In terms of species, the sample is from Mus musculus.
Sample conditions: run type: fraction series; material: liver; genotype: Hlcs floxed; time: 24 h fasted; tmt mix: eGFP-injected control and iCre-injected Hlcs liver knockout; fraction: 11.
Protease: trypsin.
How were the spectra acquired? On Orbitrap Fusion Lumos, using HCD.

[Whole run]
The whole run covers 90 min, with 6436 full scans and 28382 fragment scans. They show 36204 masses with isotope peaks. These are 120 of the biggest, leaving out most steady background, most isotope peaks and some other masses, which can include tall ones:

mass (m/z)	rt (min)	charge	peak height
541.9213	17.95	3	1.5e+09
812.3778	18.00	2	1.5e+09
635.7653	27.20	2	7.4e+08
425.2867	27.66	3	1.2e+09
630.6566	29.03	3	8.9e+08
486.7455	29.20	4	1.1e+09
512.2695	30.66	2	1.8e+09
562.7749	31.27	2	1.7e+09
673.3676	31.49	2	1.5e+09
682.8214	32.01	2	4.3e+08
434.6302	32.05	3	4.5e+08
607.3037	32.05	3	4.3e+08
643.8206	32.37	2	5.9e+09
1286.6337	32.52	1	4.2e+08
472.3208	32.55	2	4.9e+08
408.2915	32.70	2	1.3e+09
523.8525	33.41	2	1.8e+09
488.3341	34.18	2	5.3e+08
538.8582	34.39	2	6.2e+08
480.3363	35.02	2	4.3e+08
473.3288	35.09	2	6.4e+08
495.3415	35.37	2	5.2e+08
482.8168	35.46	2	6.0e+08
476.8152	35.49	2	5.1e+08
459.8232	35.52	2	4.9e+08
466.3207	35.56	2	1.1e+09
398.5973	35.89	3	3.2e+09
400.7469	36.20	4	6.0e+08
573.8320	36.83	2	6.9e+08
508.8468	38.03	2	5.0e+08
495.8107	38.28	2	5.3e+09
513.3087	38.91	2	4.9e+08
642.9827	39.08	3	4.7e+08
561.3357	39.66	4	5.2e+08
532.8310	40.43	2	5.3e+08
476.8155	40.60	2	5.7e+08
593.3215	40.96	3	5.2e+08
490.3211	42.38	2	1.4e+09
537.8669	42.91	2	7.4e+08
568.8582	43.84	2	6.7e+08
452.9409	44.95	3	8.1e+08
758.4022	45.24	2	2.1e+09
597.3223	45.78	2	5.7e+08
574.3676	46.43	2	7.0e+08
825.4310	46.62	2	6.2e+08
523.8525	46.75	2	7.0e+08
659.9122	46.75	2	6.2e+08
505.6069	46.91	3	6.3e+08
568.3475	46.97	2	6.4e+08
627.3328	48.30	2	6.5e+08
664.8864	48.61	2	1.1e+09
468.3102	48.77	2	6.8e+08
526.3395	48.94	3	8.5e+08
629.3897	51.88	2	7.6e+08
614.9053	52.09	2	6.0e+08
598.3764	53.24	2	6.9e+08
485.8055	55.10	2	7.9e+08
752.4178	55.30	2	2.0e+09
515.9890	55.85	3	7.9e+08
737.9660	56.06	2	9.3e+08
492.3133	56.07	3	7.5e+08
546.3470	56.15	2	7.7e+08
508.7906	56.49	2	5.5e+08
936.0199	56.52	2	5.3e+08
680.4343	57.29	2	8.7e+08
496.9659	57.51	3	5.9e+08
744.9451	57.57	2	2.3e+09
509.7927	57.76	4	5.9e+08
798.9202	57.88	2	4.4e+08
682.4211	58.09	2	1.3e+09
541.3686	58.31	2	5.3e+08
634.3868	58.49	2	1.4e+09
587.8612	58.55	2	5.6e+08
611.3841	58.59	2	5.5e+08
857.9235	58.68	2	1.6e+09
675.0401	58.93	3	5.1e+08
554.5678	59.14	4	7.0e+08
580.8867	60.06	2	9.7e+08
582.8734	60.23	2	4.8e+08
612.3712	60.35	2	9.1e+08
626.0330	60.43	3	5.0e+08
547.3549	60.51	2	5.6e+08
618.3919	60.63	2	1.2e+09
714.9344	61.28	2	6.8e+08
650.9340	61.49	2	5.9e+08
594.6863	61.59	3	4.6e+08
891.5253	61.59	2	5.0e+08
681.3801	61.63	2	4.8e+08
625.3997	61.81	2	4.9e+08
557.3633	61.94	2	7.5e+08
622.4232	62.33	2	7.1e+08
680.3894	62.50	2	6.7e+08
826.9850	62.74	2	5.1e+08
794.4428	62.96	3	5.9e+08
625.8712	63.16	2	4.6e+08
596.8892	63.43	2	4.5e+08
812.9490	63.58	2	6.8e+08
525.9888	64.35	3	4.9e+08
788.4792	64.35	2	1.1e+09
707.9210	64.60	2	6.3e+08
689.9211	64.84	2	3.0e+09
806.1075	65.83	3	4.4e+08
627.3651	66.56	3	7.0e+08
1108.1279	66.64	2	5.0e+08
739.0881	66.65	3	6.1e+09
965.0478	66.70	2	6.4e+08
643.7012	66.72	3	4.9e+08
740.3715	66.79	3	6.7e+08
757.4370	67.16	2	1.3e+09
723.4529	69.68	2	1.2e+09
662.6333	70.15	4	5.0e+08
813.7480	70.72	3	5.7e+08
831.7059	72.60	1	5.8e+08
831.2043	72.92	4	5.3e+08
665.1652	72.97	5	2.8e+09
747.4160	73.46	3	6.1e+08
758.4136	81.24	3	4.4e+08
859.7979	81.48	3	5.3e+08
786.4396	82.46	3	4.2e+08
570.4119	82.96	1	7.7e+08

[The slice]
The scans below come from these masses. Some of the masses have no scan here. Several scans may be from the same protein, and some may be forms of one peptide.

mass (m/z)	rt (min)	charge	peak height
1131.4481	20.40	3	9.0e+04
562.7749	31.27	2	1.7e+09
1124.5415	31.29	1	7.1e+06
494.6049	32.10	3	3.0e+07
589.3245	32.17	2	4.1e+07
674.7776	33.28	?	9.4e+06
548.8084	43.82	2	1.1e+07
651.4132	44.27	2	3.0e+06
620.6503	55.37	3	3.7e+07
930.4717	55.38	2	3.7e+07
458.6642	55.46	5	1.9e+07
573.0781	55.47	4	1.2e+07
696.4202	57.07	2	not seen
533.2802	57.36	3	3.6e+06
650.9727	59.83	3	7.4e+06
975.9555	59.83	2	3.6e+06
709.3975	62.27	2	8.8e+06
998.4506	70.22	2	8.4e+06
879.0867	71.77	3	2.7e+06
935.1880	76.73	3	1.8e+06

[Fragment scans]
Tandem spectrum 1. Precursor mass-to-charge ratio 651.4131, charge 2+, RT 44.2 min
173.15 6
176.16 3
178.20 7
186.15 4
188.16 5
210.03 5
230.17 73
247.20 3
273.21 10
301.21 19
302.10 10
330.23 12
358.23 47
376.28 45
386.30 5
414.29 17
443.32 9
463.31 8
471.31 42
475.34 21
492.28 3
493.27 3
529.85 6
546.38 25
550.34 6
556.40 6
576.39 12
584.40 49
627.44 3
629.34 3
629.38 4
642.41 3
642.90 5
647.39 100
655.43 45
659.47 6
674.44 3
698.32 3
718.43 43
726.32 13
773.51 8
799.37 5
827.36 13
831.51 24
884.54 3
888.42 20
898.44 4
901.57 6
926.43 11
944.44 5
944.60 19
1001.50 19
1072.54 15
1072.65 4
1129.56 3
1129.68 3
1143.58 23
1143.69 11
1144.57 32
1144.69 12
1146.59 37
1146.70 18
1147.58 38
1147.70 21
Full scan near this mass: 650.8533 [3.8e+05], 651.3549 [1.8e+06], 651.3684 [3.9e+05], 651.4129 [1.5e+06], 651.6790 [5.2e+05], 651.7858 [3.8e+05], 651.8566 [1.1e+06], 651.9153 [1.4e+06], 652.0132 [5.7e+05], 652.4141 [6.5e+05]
Match: [+229.1629]-QLLAPSSK[+229.1629]
Posterior probability: 99%
Alternative assignments: none close
Protein: Putative helicase MOV-10 (Mov10, P23249)
Annotation:
376.28  y1+
463.31  y2+
550.34  y3+
647.39  y4+
718.43  y5+
831.51  y6+
944.60  y7+
358.23  b1+
471.31  b2+
584.40  b3+
655.43  b4+
629.38  y4-H2O+
330.23  a1+
443.32  a2+
556.40  a3+
627.44  a4+
642.41  p-H2O++
642.90  p-NH3++
230.17  cleaved tag

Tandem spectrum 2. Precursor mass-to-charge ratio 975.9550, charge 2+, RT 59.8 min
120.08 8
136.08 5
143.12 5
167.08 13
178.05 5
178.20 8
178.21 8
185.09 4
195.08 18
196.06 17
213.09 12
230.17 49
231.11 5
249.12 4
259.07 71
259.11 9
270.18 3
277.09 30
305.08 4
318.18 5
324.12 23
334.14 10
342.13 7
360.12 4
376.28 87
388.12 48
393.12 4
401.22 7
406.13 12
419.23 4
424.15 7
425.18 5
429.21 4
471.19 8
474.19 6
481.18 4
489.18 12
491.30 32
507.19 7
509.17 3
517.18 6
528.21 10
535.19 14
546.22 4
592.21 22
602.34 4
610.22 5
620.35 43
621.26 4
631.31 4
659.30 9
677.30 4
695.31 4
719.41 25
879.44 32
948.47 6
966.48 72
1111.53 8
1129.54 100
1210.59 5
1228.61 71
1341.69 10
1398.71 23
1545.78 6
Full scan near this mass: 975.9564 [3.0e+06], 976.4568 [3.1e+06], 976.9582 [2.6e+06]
Match: EM[+15.9949]EFGIVYSC[+57.0215]VEDK[+229.1629]
Posterior probability: 99%
Alternative assignments: none close
Protein: Inositol monophosphatase 1 (Impa1, O55023)
Annotation:
376.28  y1+
491.30  y2+
620.35  y3+
719.41  y4+
879.44  y5+
966.48  y6+
1129.54  y7+
1228.61  y8+
1341.69  y9+
1398.71  y10+
1545.78  y11+
277.09  b2+
406.13  b3+
610.22  b5+
602.34  y3-H2O+
948.47  y6-H2O+
1111.53  y7-H2O+
1210.59  y8-H2O+
213.09  b2-CH4SO+
259.07  b2-H2O+
342.13  b3-CH4SO+
388.12  b3-H2O+
535.19  b4-H2O+
546.22  b5-CH4SO+
592.21  b5-H2O+
659.30  b6-CH4SO+
270.18  internal-GIV
318.18  internal-FGI
334.14  internal-EFG
424.15  internal-M[+15.9949]EF
481.18  internal-M[+15.9949]EFG
120.08  imm(F)
136.08  imm(Y)
230.17  cleaved tag

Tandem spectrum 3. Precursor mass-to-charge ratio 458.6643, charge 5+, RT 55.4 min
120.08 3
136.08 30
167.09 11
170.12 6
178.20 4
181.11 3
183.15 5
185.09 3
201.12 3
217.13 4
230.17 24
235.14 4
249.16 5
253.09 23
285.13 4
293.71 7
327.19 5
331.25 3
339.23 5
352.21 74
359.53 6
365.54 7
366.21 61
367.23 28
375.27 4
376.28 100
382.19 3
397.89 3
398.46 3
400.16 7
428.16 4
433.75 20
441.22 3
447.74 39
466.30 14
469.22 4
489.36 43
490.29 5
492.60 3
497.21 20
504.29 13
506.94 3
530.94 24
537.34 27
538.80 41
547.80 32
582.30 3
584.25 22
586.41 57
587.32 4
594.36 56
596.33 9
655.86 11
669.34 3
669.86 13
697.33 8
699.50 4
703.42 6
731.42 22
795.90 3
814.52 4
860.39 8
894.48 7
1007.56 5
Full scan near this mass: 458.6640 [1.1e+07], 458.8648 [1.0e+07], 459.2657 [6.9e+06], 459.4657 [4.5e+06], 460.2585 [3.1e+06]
Match: [+229.1629]-HVAGHYISPFHDIPLK[+229.1629]
Posterior probability: 99%
Alternative assignments: none close
Protein: Inorganic pyrophosphatase 2, mitochondrial (Ppa2, Q91VM9)
Annotation:
376.28  y1+
489.36  y2+
586.41  y3+
293.71  y3++
699.50  y4+
814.52  y5+
367.23  b1+
466.30  b2+
537.34  b3+
594.36  b4+
731.42  b5+
366.21  b5++
894.48  b6+
447.74  b6++
1007.56  b7+
504.29  b7++
547.80  b8++
365.54  b8+++
596.33  b9++
397.89  b9+++
669.86  b10++
492.60  b11+++
795.90  b12++
530.94  b12+++
538.80  b8-H2O++
587.32  b9-H2O++
339.23  a1+
703.42  a5+
185.09  internal-SP
201.12  internal-IS
253.09  internal-HD
285.13  internal-FH
382.19  internal-PFH
400.16  internal-FHD
469.22  internal-SPFH
497.21  internal-PFHD
120.08  imm(F)
136.08  imm(Y)
230.17  cleaved tag

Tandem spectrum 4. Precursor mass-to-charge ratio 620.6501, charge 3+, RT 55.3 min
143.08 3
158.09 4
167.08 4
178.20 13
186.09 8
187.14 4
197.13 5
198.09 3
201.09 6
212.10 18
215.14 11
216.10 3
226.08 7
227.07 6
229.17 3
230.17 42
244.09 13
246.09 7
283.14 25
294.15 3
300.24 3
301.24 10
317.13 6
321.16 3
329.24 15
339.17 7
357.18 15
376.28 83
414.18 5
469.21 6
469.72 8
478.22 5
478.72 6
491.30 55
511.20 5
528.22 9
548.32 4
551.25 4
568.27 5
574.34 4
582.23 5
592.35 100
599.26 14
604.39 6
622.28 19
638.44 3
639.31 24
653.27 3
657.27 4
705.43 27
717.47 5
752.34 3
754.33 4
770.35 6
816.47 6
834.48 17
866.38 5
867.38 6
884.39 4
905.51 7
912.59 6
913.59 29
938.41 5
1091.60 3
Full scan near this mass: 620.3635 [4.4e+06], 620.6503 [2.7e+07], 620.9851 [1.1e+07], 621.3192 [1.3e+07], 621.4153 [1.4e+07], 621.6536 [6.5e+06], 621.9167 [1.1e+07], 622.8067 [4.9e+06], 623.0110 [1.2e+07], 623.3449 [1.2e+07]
Match: QDLPNAMNAAEITDK[+229.1629]
Posterior probability: 99%
Alternative assignments: none close
Protein: ADP-ribosylation factor 1 (Arf1, P84078) (or a close relative)
Annotation:
376.28  y1+
491.30  y2+
592.35  y3+
705.43  y4+
834.48  y5+
905.51  y6+
244.09  b2+
357.18  b3+
568.27  b5+
639.31  b6+
770.35  b7+
884.39  b8+
574.34  y3-H2O+
816.47  y5-H2O+
226.08  b2-H2O+
227.07  b2-NH3+
339.17  b3-H2O+
551.25  b5-NH3+
622.28  b6-NH3+
752.34  b7-H2O+
866.38  b8-H2O+
938.41  b9-NH3+
216.10  a2+
143.08  internal-AA
158.09  internal-NA-CO
186.09  internal-NA
187.14  internal-IT-CO
197.13  internal-IT-H2O
201.09  internal-AE
212.10  internal-PN
215.14  internal-IT
246.09  internal-MN
283.14  internal-PNA
317.13  internal-NAM
414.18  internal-PNAM
528.22  internal-PNAMN
599.26  internal-PNAMNA
230.17  cleaved tag

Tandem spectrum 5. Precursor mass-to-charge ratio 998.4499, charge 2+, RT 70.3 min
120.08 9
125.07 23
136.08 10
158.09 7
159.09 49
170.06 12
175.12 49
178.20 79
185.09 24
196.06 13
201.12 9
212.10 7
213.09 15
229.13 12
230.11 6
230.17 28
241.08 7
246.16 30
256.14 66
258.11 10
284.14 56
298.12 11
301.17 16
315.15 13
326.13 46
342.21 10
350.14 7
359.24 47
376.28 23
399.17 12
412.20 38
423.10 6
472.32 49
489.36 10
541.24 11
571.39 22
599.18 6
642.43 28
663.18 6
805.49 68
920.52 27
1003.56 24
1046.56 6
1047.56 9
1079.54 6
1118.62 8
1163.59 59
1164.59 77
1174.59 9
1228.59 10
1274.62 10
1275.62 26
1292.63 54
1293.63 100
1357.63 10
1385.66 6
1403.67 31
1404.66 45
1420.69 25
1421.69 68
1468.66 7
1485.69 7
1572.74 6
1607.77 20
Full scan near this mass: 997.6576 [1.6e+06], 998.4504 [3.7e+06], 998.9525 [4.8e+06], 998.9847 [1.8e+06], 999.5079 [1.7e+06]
Match: [+42.0106]-ADPWQEC[+57.0215]M[+15.9949]DYAVILAR
Posterior probability: 99%
Alternative assignments: none close
Protein: Inositol monophosphatase 1 (Impa1, O55023)
Annotation:
175.12  y1+
246.16  y2+
359.24  y3+
472.32  y4+
571.39  y5+
642.43  y6+
805.49  y7+
920.52  y8+
326.13  b3+
158.09  y1-NH3+
229.13  y2-NH3+
342.21  y3-NH3+
1003.56  y9-CH4SO+
1163.59  y10-CH4SO+
1292.63  y11-CH4SO+
1420.69  y12-CH4SO+
350.14  internal-DYA
399.17  internal-DPW
412.20  internal-PWQ
423.10  internal-C[+57.0215]M[+15.9949]D
541.24  internal-PWQE
136.08  imm(Y)
159.09  imm(W)
1164.59  y10-CH4SO+ isotope

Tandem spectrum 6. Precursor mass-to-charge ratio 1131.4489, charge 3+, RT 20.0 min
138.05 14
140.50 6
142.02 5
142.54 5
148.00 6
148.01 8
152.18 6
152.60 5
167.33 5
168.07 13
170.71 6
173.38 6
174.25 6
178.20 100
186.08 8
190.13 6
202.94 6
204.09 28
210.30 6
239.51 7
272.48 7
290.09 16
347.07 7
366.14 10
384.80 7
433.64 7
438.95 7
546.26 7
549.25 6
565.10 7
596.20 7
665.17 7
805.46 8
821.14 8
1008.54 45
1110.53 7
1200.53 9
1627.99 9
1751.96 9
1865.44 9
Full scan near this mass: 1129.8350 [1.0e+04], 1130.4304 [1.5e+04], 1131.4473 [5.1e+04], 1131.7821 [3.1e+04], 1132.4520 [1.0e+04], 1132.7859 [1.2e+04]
Match: no peptide assigned

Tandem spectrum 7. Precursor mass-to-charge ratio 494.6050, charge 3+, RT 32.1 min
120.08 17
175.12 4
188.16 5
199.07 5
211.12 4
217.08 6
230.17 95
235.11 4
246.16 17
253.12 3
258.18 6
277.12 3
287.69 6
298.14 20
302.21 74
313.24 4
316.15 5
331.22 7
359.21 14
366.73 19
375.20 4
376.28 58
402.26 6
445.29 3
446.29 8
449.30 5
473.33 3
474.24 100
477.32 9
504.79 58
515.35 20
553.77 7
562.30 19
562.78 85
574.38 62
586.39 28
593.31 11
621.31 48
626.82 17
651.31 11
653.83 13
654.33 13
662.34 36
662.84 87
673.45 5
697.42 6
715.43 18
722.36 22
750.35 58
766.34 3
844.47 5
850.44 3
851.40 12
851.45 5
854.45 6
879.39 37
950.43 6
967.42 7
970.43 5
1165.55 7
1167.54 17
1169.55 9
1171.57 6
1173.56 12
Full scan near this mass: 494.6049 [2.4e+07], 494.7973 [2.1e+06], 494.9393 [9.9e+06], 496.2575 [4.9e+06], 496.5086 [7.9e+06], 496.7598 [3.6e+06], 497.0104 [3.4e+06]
Match: [+229.1629]-EDFEEARK[+229.1629]
Posterior probability: 99%
Alternative assignments: none close
Protein: Argininosuccinate synthase (Ass1, P16460)
Annotation:
376.28  y1+
302.21  y3++
366.73  y4++
504.79  y6++
562.30  y7++
359.21  b1+
474.24  b2+
621.31  b3+
750.35  b4+
879.39  b5+
950.43  b6+
553.77  b7++
515.35  y2-NH3+
258.18  y2-NH3++
586.39  y3-NH3+
715.43  y4-NH3+
844.47  y5-NH3+
331.22  a1+
593.31  a3+
722.36  a4+
851.40  a5+
277.12  internal-FE
120.08  imm(F)
230.17  cleaved tag

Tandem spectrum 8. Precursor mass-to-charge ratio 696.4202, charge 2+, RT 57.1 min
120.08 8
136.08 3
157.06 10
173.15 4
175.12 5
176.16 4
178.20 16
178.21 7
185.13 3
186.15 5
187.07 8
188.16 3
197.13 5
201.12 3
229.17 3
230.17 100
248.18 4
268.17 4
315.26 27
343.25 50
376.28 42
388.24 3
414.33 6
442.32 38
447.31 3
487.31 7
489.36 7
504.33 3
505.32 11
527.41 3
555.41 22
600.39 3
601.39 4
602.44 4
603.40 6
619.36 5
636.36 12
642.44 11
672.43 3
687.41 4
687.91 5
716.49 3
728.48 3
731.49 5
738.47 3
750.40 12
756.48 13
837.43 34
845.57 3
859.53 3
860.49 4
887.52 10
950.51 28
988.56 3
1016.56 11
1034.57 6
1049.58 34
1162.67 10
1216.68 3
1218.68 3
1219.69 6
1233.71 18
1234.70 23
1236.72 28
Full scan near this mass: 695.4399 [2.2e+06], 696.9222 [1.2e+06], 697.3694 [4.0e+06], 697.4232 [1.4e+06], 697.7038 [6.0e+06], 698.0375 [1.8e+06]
Match: [+229.1629]-IVLSNMEK[+229.1629]
Posterior probability: 99%
Alternative assignments: none close
Protein: Inositol monophosphatase 1 (Impa1, O55023)
Annotation:
376.28  y1+
505.32  y2+
636.36  y3+
750.40  y4+
837.43  y5+
950.51  y6+
1049.58  y7+
343.25  b1+
442.32  b2+
555.41  b3+
642.44  b4+
756.48  b5+
887.52  b6+
1016.56  b7+
487.31  y2-H2O+
738.47  b5-H2O+
315.26  a1+
414.33  a2+
527.41  a3+
728.48  a5+
859.53  a6+
988.56  a7+
687.41  p-H2O++
687.91  p-NH3++
201.12  internal-LS
230.17  cleaved tag

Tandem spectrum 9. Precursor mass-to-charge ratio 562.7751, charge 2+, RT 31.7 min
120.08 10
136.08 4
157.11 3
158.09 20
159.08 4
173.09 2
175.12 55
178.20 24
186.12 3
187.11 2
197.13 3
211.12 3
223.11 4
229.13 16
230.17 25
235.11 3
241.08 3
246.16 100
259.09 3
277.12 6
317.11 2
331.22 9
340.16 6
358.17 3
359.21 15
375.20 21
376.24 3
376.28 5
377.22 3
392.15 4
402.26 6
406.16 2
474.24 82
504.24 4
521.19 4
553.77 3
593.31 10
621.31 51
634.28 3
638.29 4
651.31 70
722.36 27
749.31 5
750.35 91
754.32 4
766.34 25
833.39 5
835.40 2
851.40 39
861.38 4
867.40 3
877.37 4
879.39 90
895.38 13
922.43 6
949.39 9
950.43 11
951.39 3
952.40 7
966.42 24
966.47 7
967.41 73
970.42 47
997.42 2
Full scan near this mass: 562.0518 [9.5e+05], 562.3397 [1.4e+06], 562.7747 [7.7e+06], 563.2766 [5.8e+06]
Compared with scan 7, this peptide measures about 357.26 Da lighter. Recurring here: that scan's b1+, b2+, b3+, b4+, b5+ and b6+.
Match: [+229.1629]-EDFEEAR
Posterior probability: 99%
Alternative assignments: none close
Protein: Argininosuccinate synthase (Ass1, P16460)
Annotation:
175.12  y1+
246.16  y2+
375.20  y3+
504.24  y4+
651.31  y5+
766.34  y6+
359.21  b1+
474.24  b2+
621.31  b3+
750.35  b4+
879.39  b5+
950.43  b6+
157.11  y1-H2O+
158.09  y1-NH3+
229.13  y2-NH3+
358.17  y3-NH3+
634.28  y5-NH3+
749.31  y6-NH3+
861.38  b5-H2O+
331.22  a1+
593.31  a3+
722.36  a4+
851.40  a5+
922.43  a6+
553.77  p-H2O++
241.08  internal-EE-H2O
259.09  internal-EE
277.12  internal-FE
392.15  internal-DFE
406.16  internal-FEE
521.19  internal-DFEE
120.08  imm(F)
230.17  cleaved tag

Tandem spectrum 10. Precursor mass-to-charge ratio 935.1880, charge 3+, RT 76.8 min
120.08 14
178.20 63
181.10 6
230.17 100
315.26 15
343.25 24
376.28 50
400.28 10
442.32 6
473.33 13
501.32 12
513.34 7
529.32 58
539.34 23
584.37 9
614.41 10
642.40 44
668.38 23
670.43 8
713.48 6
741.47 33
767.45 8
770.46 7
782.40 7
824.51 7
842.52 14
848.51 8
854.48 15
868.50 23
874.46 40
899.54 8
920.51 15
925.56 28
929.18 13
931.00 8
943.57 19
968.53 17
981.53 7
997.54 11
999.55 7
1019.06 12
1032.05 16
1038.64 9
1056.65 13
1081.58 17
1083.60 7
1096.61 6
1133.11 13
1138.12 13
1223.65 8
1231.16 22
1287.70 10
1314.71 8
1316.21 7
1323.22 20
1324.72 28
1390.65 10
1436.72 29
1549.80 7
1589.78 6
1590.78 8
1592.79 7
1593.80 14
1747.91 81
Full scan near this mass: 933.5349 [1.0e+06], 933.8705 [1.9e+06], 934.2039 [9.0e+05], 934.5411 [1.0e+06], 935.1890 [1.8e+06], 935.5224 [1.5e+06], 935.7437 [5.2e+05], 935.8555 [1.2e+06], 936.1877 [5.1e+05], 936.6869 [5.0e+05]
Match: unidentified

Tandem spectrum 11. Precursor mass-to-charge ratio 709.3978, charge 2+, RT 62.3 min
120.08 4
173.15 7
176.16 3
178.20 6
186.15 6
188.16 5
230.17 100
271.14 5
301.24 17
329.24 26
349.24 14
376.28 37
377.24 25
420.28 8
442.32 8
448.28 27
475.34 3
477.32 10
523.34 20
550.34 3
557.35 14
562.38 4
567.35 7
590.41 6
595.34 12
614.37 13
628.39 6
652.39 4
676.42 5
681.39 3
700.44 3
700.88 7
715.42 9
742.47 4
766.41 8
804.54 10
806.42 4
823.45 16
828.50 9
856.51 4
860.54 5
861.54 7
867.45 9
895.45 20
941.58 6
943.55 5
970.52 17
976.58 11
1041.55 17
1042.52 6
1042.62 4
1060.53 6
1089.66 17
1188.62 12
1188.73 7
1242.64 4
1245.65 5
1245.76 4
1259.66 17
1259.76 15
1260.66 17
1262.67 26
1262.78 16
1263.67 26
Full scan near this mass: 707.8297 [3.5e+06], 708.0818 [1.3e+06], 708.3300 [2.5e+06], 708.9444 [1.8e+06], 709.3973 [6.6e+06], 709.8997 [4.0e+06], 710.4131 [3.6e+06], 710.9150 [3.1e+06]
Match: [+229.1629]-FAFNGEFK[+229.1629]
Posterior probability: 99%
Alternative assignments: none close
Protein: Inorganic pyrophosphatase 2, mitochondrial (Ppa2, Q91VM9)
Annotation:
376.28  y1+
523.34  y2+
652.39  y3+
823.45  y5+
970.52  y6+
1041.55  y7+
377.24  b1+
448.28  b2+
595.34  b3+
766.41  b5+
895.45  b6+
1042.52  b7+
806.42  y5-NH3+
349.24  a1+
420.28  a2+
567.35  a3+
867.45  a6+
700.88  p-NH3++
120.08  imm(F)
230.17  cleaved tag
Looks chimeric with: [+229.1629]-VLDALNSVK[+229.1629]/2 at m/z 708.95, with b2+ 442.32, y2+ 475.34, b3+ 557.35, y3+ 562.38, b4+ 628.39, y4+ 676.42, y6+ 860.54

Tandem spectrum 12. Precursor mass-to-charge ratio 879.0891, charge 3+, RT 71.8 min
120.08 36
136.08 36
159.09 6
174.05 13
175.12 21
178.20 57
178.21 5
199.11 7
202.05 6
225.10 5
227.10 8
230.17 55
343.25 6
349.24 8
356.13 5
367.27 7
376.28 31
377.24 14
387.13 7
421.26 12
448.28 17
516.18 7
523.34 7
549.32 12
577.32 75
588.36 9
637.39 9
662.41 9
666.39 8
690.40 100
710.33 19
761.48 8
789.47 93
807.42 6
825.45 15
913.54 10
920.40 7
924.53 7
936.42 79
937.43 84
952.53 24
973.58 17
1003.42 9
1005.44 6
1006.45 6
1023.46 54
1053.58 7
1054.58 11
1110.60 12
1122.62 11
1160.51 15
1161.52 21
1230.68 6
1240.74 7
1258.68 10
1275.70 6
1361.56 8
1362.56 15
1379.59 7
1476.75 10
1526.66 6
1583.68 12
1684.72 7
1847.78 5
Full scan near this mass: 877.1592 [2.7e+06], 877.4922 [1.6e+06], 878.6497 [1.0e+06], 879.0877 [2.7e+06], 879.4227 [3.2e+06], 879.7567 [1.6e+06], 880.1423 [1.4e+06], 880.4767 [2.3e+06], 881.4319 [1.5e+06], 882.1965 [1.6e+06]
Match: [+229.1629]-FAELVYTGFW[+31.9898]HSPEC[+57.0215]EFVR
Posterior probability: 90%
Alternative assignments: none close
Protein: Argininosuccinate synthase (Ass1, P16460)
Annotation:
175.12  y1+
421.26  y3+
710.33  y5+
936.42  y7+
1023.46  y8+
1160.51  y9+
377.24  b1+
448.28  b2+
577.32  b3+
690.40  b4+
789.47  b5+
952.53  b6+
1053.58  b7+
1110.60  b8+
1005.44  y8-H2O+
1361.56  y10-NH3+
349.24  a1+
549.32  a3+
662.41  a4+
761.48  a5+
199.11  internal-PE-CO
225.10  internal-HS
227.10  internal-PE
356.13  internal-W[+31.9898]H
387.13  internal-PEC[+57.0215]
516.18  internal-PEC[+57.0215]E
120.08  imm(F)
136.08  imm(Y)
159.09  imm(W)
230.17  cleaved tag
937.43  y7+ isotope
1006.45  y8-H2O+ isotope

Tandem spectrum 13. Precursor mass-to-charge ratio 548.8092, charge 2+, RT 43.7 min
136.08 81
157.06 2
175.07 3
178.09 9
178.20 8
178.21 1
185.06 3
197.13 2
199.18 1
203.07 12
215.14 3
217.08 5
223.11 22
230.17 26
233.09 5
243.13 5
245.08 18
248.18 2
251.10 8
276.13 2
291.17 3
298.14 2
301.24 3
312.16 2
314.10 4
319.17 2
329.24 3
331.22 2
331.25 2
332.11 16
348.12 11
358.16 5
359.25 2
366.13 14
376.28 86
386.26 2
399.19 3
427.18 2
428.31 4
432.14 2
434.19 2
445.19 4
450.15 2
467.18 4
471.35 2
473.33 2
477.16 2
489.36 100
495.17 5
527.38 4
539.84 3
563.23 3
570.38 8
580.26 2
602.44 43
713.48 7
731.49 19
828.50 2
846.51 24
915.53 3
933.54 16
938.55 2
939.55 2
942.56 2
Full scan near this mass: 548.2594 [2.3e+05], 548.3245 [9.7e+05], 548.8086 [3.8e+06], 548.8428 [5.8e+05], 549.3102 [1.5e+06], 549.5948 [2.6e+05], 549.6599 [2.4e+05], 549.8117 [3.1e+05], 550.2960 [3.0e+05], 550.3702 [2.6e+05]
Match: [+42.0106]-DSLSYLK[+229.1629]
Posterior probability: 65%
Alternative assignments: none close
Protein: Transport and Golgi organization 2 homolog (Tango2, P54797), if the peptide is right
Annotation:
376.28  y1+
489.36  y2+
245.08  b2+
358.16  b3+
445.19  b4+
359.25  y1-NH3+
471.35  y2-H2O+
427.18  b4-H2O+
217.08  a2+
223.11  internal-SY-CO
233.09  internal-SY-H2O
251.10  internal-SY
136.08  imm(Y)
230.17  cleaved tag

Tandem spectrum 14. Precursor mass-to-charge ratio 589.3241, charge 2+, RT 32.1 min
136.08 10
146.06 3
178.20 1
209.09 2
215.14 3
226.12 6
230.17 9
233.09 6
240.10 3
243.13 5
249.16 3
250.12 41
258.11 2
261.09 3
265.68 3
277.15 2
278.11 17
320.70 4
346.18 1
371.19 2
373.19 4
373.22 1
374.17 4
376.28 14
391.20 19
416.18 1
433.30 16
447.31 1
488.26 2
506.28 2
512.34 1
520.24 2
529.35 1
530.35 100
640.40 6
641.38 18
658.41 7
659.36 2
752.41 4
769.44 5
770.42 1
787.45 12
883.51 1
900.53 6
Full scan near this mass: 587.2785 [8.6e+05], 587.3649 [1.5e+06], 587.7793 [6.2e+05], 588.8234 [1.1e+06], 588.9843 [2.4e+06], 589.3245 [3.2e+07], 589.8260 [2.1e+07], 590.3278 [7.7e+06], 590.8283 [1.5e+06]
Match: NYLEQPGK[+229.1629]
Posterior probability: 99%
Alternative assignments: none close
Protein: Sarcoplasmic/endoplasmic reticulum calcium ATPase 2 (Atp2a2, O55143)
Annotation:
376.28  y1+
433.30  y2+
530.35  y3+
658.41  y4+
787.45  y5+
900.53  y6+
278.11  b2+
391.20  b3+
520.24  b4+
512.34  y3-H2O+
640.40  y4-H2O+
641.38  y4-NH3+
769.44  y5-H2O+
770.42  y5-NH3+
883.51  y6-NH3+
261.09  b2-NH3+
373.19  b3-H2O+
374.17  b3-NH3+
250.12  a2+
215.14  internal-LE-CO
226.12  internal-QP
240.10  internal-EQ-H2O
243.13  internal-LE
249.16  internal-YL-CO
258.11  internal-EQ
277.15  internal-YL
371.19  internal-LEQ
136.08  imm(Y)
230.17  cleaved tag

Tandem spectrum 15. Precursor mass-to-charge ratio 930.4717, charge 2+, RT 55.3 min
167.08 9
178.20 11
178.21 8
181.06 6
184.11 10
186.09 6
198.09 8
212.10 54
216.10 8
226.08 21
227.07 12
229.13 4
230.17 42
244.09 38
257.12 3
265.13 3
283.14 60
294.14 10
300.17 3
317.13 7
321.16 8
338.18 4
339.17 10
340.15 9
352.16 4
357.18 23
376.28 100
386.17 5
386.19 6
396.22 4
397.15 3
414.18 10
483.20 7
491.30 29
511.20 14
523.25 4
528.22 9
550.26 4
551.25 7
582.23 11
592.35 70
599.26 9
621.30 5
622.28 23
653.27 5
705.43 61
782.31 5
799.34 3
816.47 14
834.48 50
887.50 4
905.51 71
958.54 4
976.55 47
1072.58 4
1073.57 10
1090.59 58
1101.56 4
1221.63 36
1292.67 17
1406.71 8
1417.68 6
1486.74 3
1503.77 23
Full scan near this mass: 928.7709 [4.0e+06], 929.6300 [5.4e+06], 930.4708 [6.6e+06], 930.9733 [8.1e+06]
The same neutral mass as scan 4, in a different charge state and at about the same time. The peaks in common include scan 4's b2+, b3+, y1+, y2+, y3+, y4+, y5+ and y6+.
Match: QDLPNAMNAAEITDK[+229.1629]
Posterior probability: 99%
Alternative assignments: none close
Protein: ADP-ribosylation factor 1 (Arf1, P84078) (or a close relative)
Annotation:
376.28  y1+
491.30  y2+
592.35  y3+
705.43  y4+
834.48  y5+
905.51  y6+
976.55  y7+
1090.59  y8+
1221.63  y9+
1292.67  y10+
1406.71  y11+
1503.77  y12+
244.09  b2+
357.18  b3+
816.47  y5-H2O+
887.50  y6-H2O+
958.54  y7-H2O+
1072.58  y8-H2O+
1073.57  y8-NH3+
1486.74  y12-NH3+
226.08  b2-H2O+
227.07  b2-NH3+
339.17  b3-H2O+
340.15  b3-NH3+
550.26  b5-H2O+
551.25  b5-NH3+
621.30  b6-H2O+
622.28  b6-NH3+
216.10  a2+
184.11  internal-PN-CO
186.09  internal-NA
212.10  internal-PN
257.12  internal-NAA
283.14  internal-PNA
317.13  internal-NAM
386.17  internal-NAAE
396.22  internal-LPNA
414.18  internal-PNAM
528.22  internal-PNAMN
599.26  internal-PNAMNA
230.17  cleaved tag

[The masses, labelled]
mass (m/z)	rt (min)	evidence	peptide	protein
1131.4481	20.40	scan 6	not assigned	-
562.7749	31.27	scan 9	[+229.1629]-EDFEEAR	Ass1
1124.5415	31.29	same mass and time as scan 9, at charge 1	[+229.1629]-EDFEEAR	Ass1
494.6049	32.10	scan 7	[+229.1629]-EDFEEARK[+229.1629]	Ass1
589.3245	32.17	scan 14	NYLEQPGK[+229.1629]	Atp2a2
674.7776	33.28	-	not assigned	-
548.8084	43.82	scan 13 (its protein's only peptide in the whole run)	[+42.0106]-DSLSYLK[+229.1629] (uncertain)	Tango2, if the peptide is right (rests on one peptide)
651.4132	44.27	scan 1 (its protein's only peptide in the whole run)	[+229.1629]-QLLAPSSK[+229.1629]	Mov10 (rests on one peptide)
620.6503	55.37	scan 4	QDLPNAMNAAEITDK[+229.1629]	Arf1 (or a close relative)
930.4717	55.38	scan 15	QDLPNAMNAAEITDK[+229.1629]	Arf1 (or a close relative)
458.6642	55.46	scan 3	[+229.1629]-HVAGHYISPFHDIPLK[+229.1629]	Ppa2
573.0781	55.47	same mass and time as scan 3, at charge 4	[+229.1629]-HVAGHYISPFHDIPLK[+229.1629]	Ppa2
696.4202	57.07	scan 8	[+229.1629]-IVLSNMEK[+229.1629]	Impa1
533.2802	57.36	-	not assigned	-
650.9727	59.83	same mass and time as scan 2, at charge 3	EM[+15.9949]EFGIVYSC[+57.0215]VEDK[+229.1629]	Impa1
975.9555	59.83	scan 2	EM[+15.9949]EFGIVYSC[+57.0215]VEDK[+229.1629]	Impa1
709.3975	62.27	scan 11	[+229.1629]-FAFNGEFK[+229.1629]	Ppa2
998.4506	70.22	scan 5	[+42.0106]-ADPWQEC[+57.0215]M[+15.9949]DYAVILAR	Impa1
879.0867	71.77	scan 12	[+229.1629]-FAELVYTGFW[+31.9898]HSPEC[+57.0215]EFVR	Ass1
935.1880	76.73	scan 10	not assigned	-

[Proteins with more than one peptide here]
- Scans 2, 5 and 8: 3 peptides of Inositol monophosphatase 1 (Impa1, O55023). These scans cover residues 2-17, 116-129 and 174-181 of its 277 residues.
- Scans 3 and 11: 2 peptides of Inorganic pyrophosphatase 2, mitochondrial (Ppa2, Q91VM9). These scans cover residues 49-64 and 247-254 of its 330 residues.
- Scans 7, 9 and 12: 3 peptides of Argininosuccinate synthase (Ass1, P16460). These scans cover residues 42-49 and 317-335 of its 412 residues.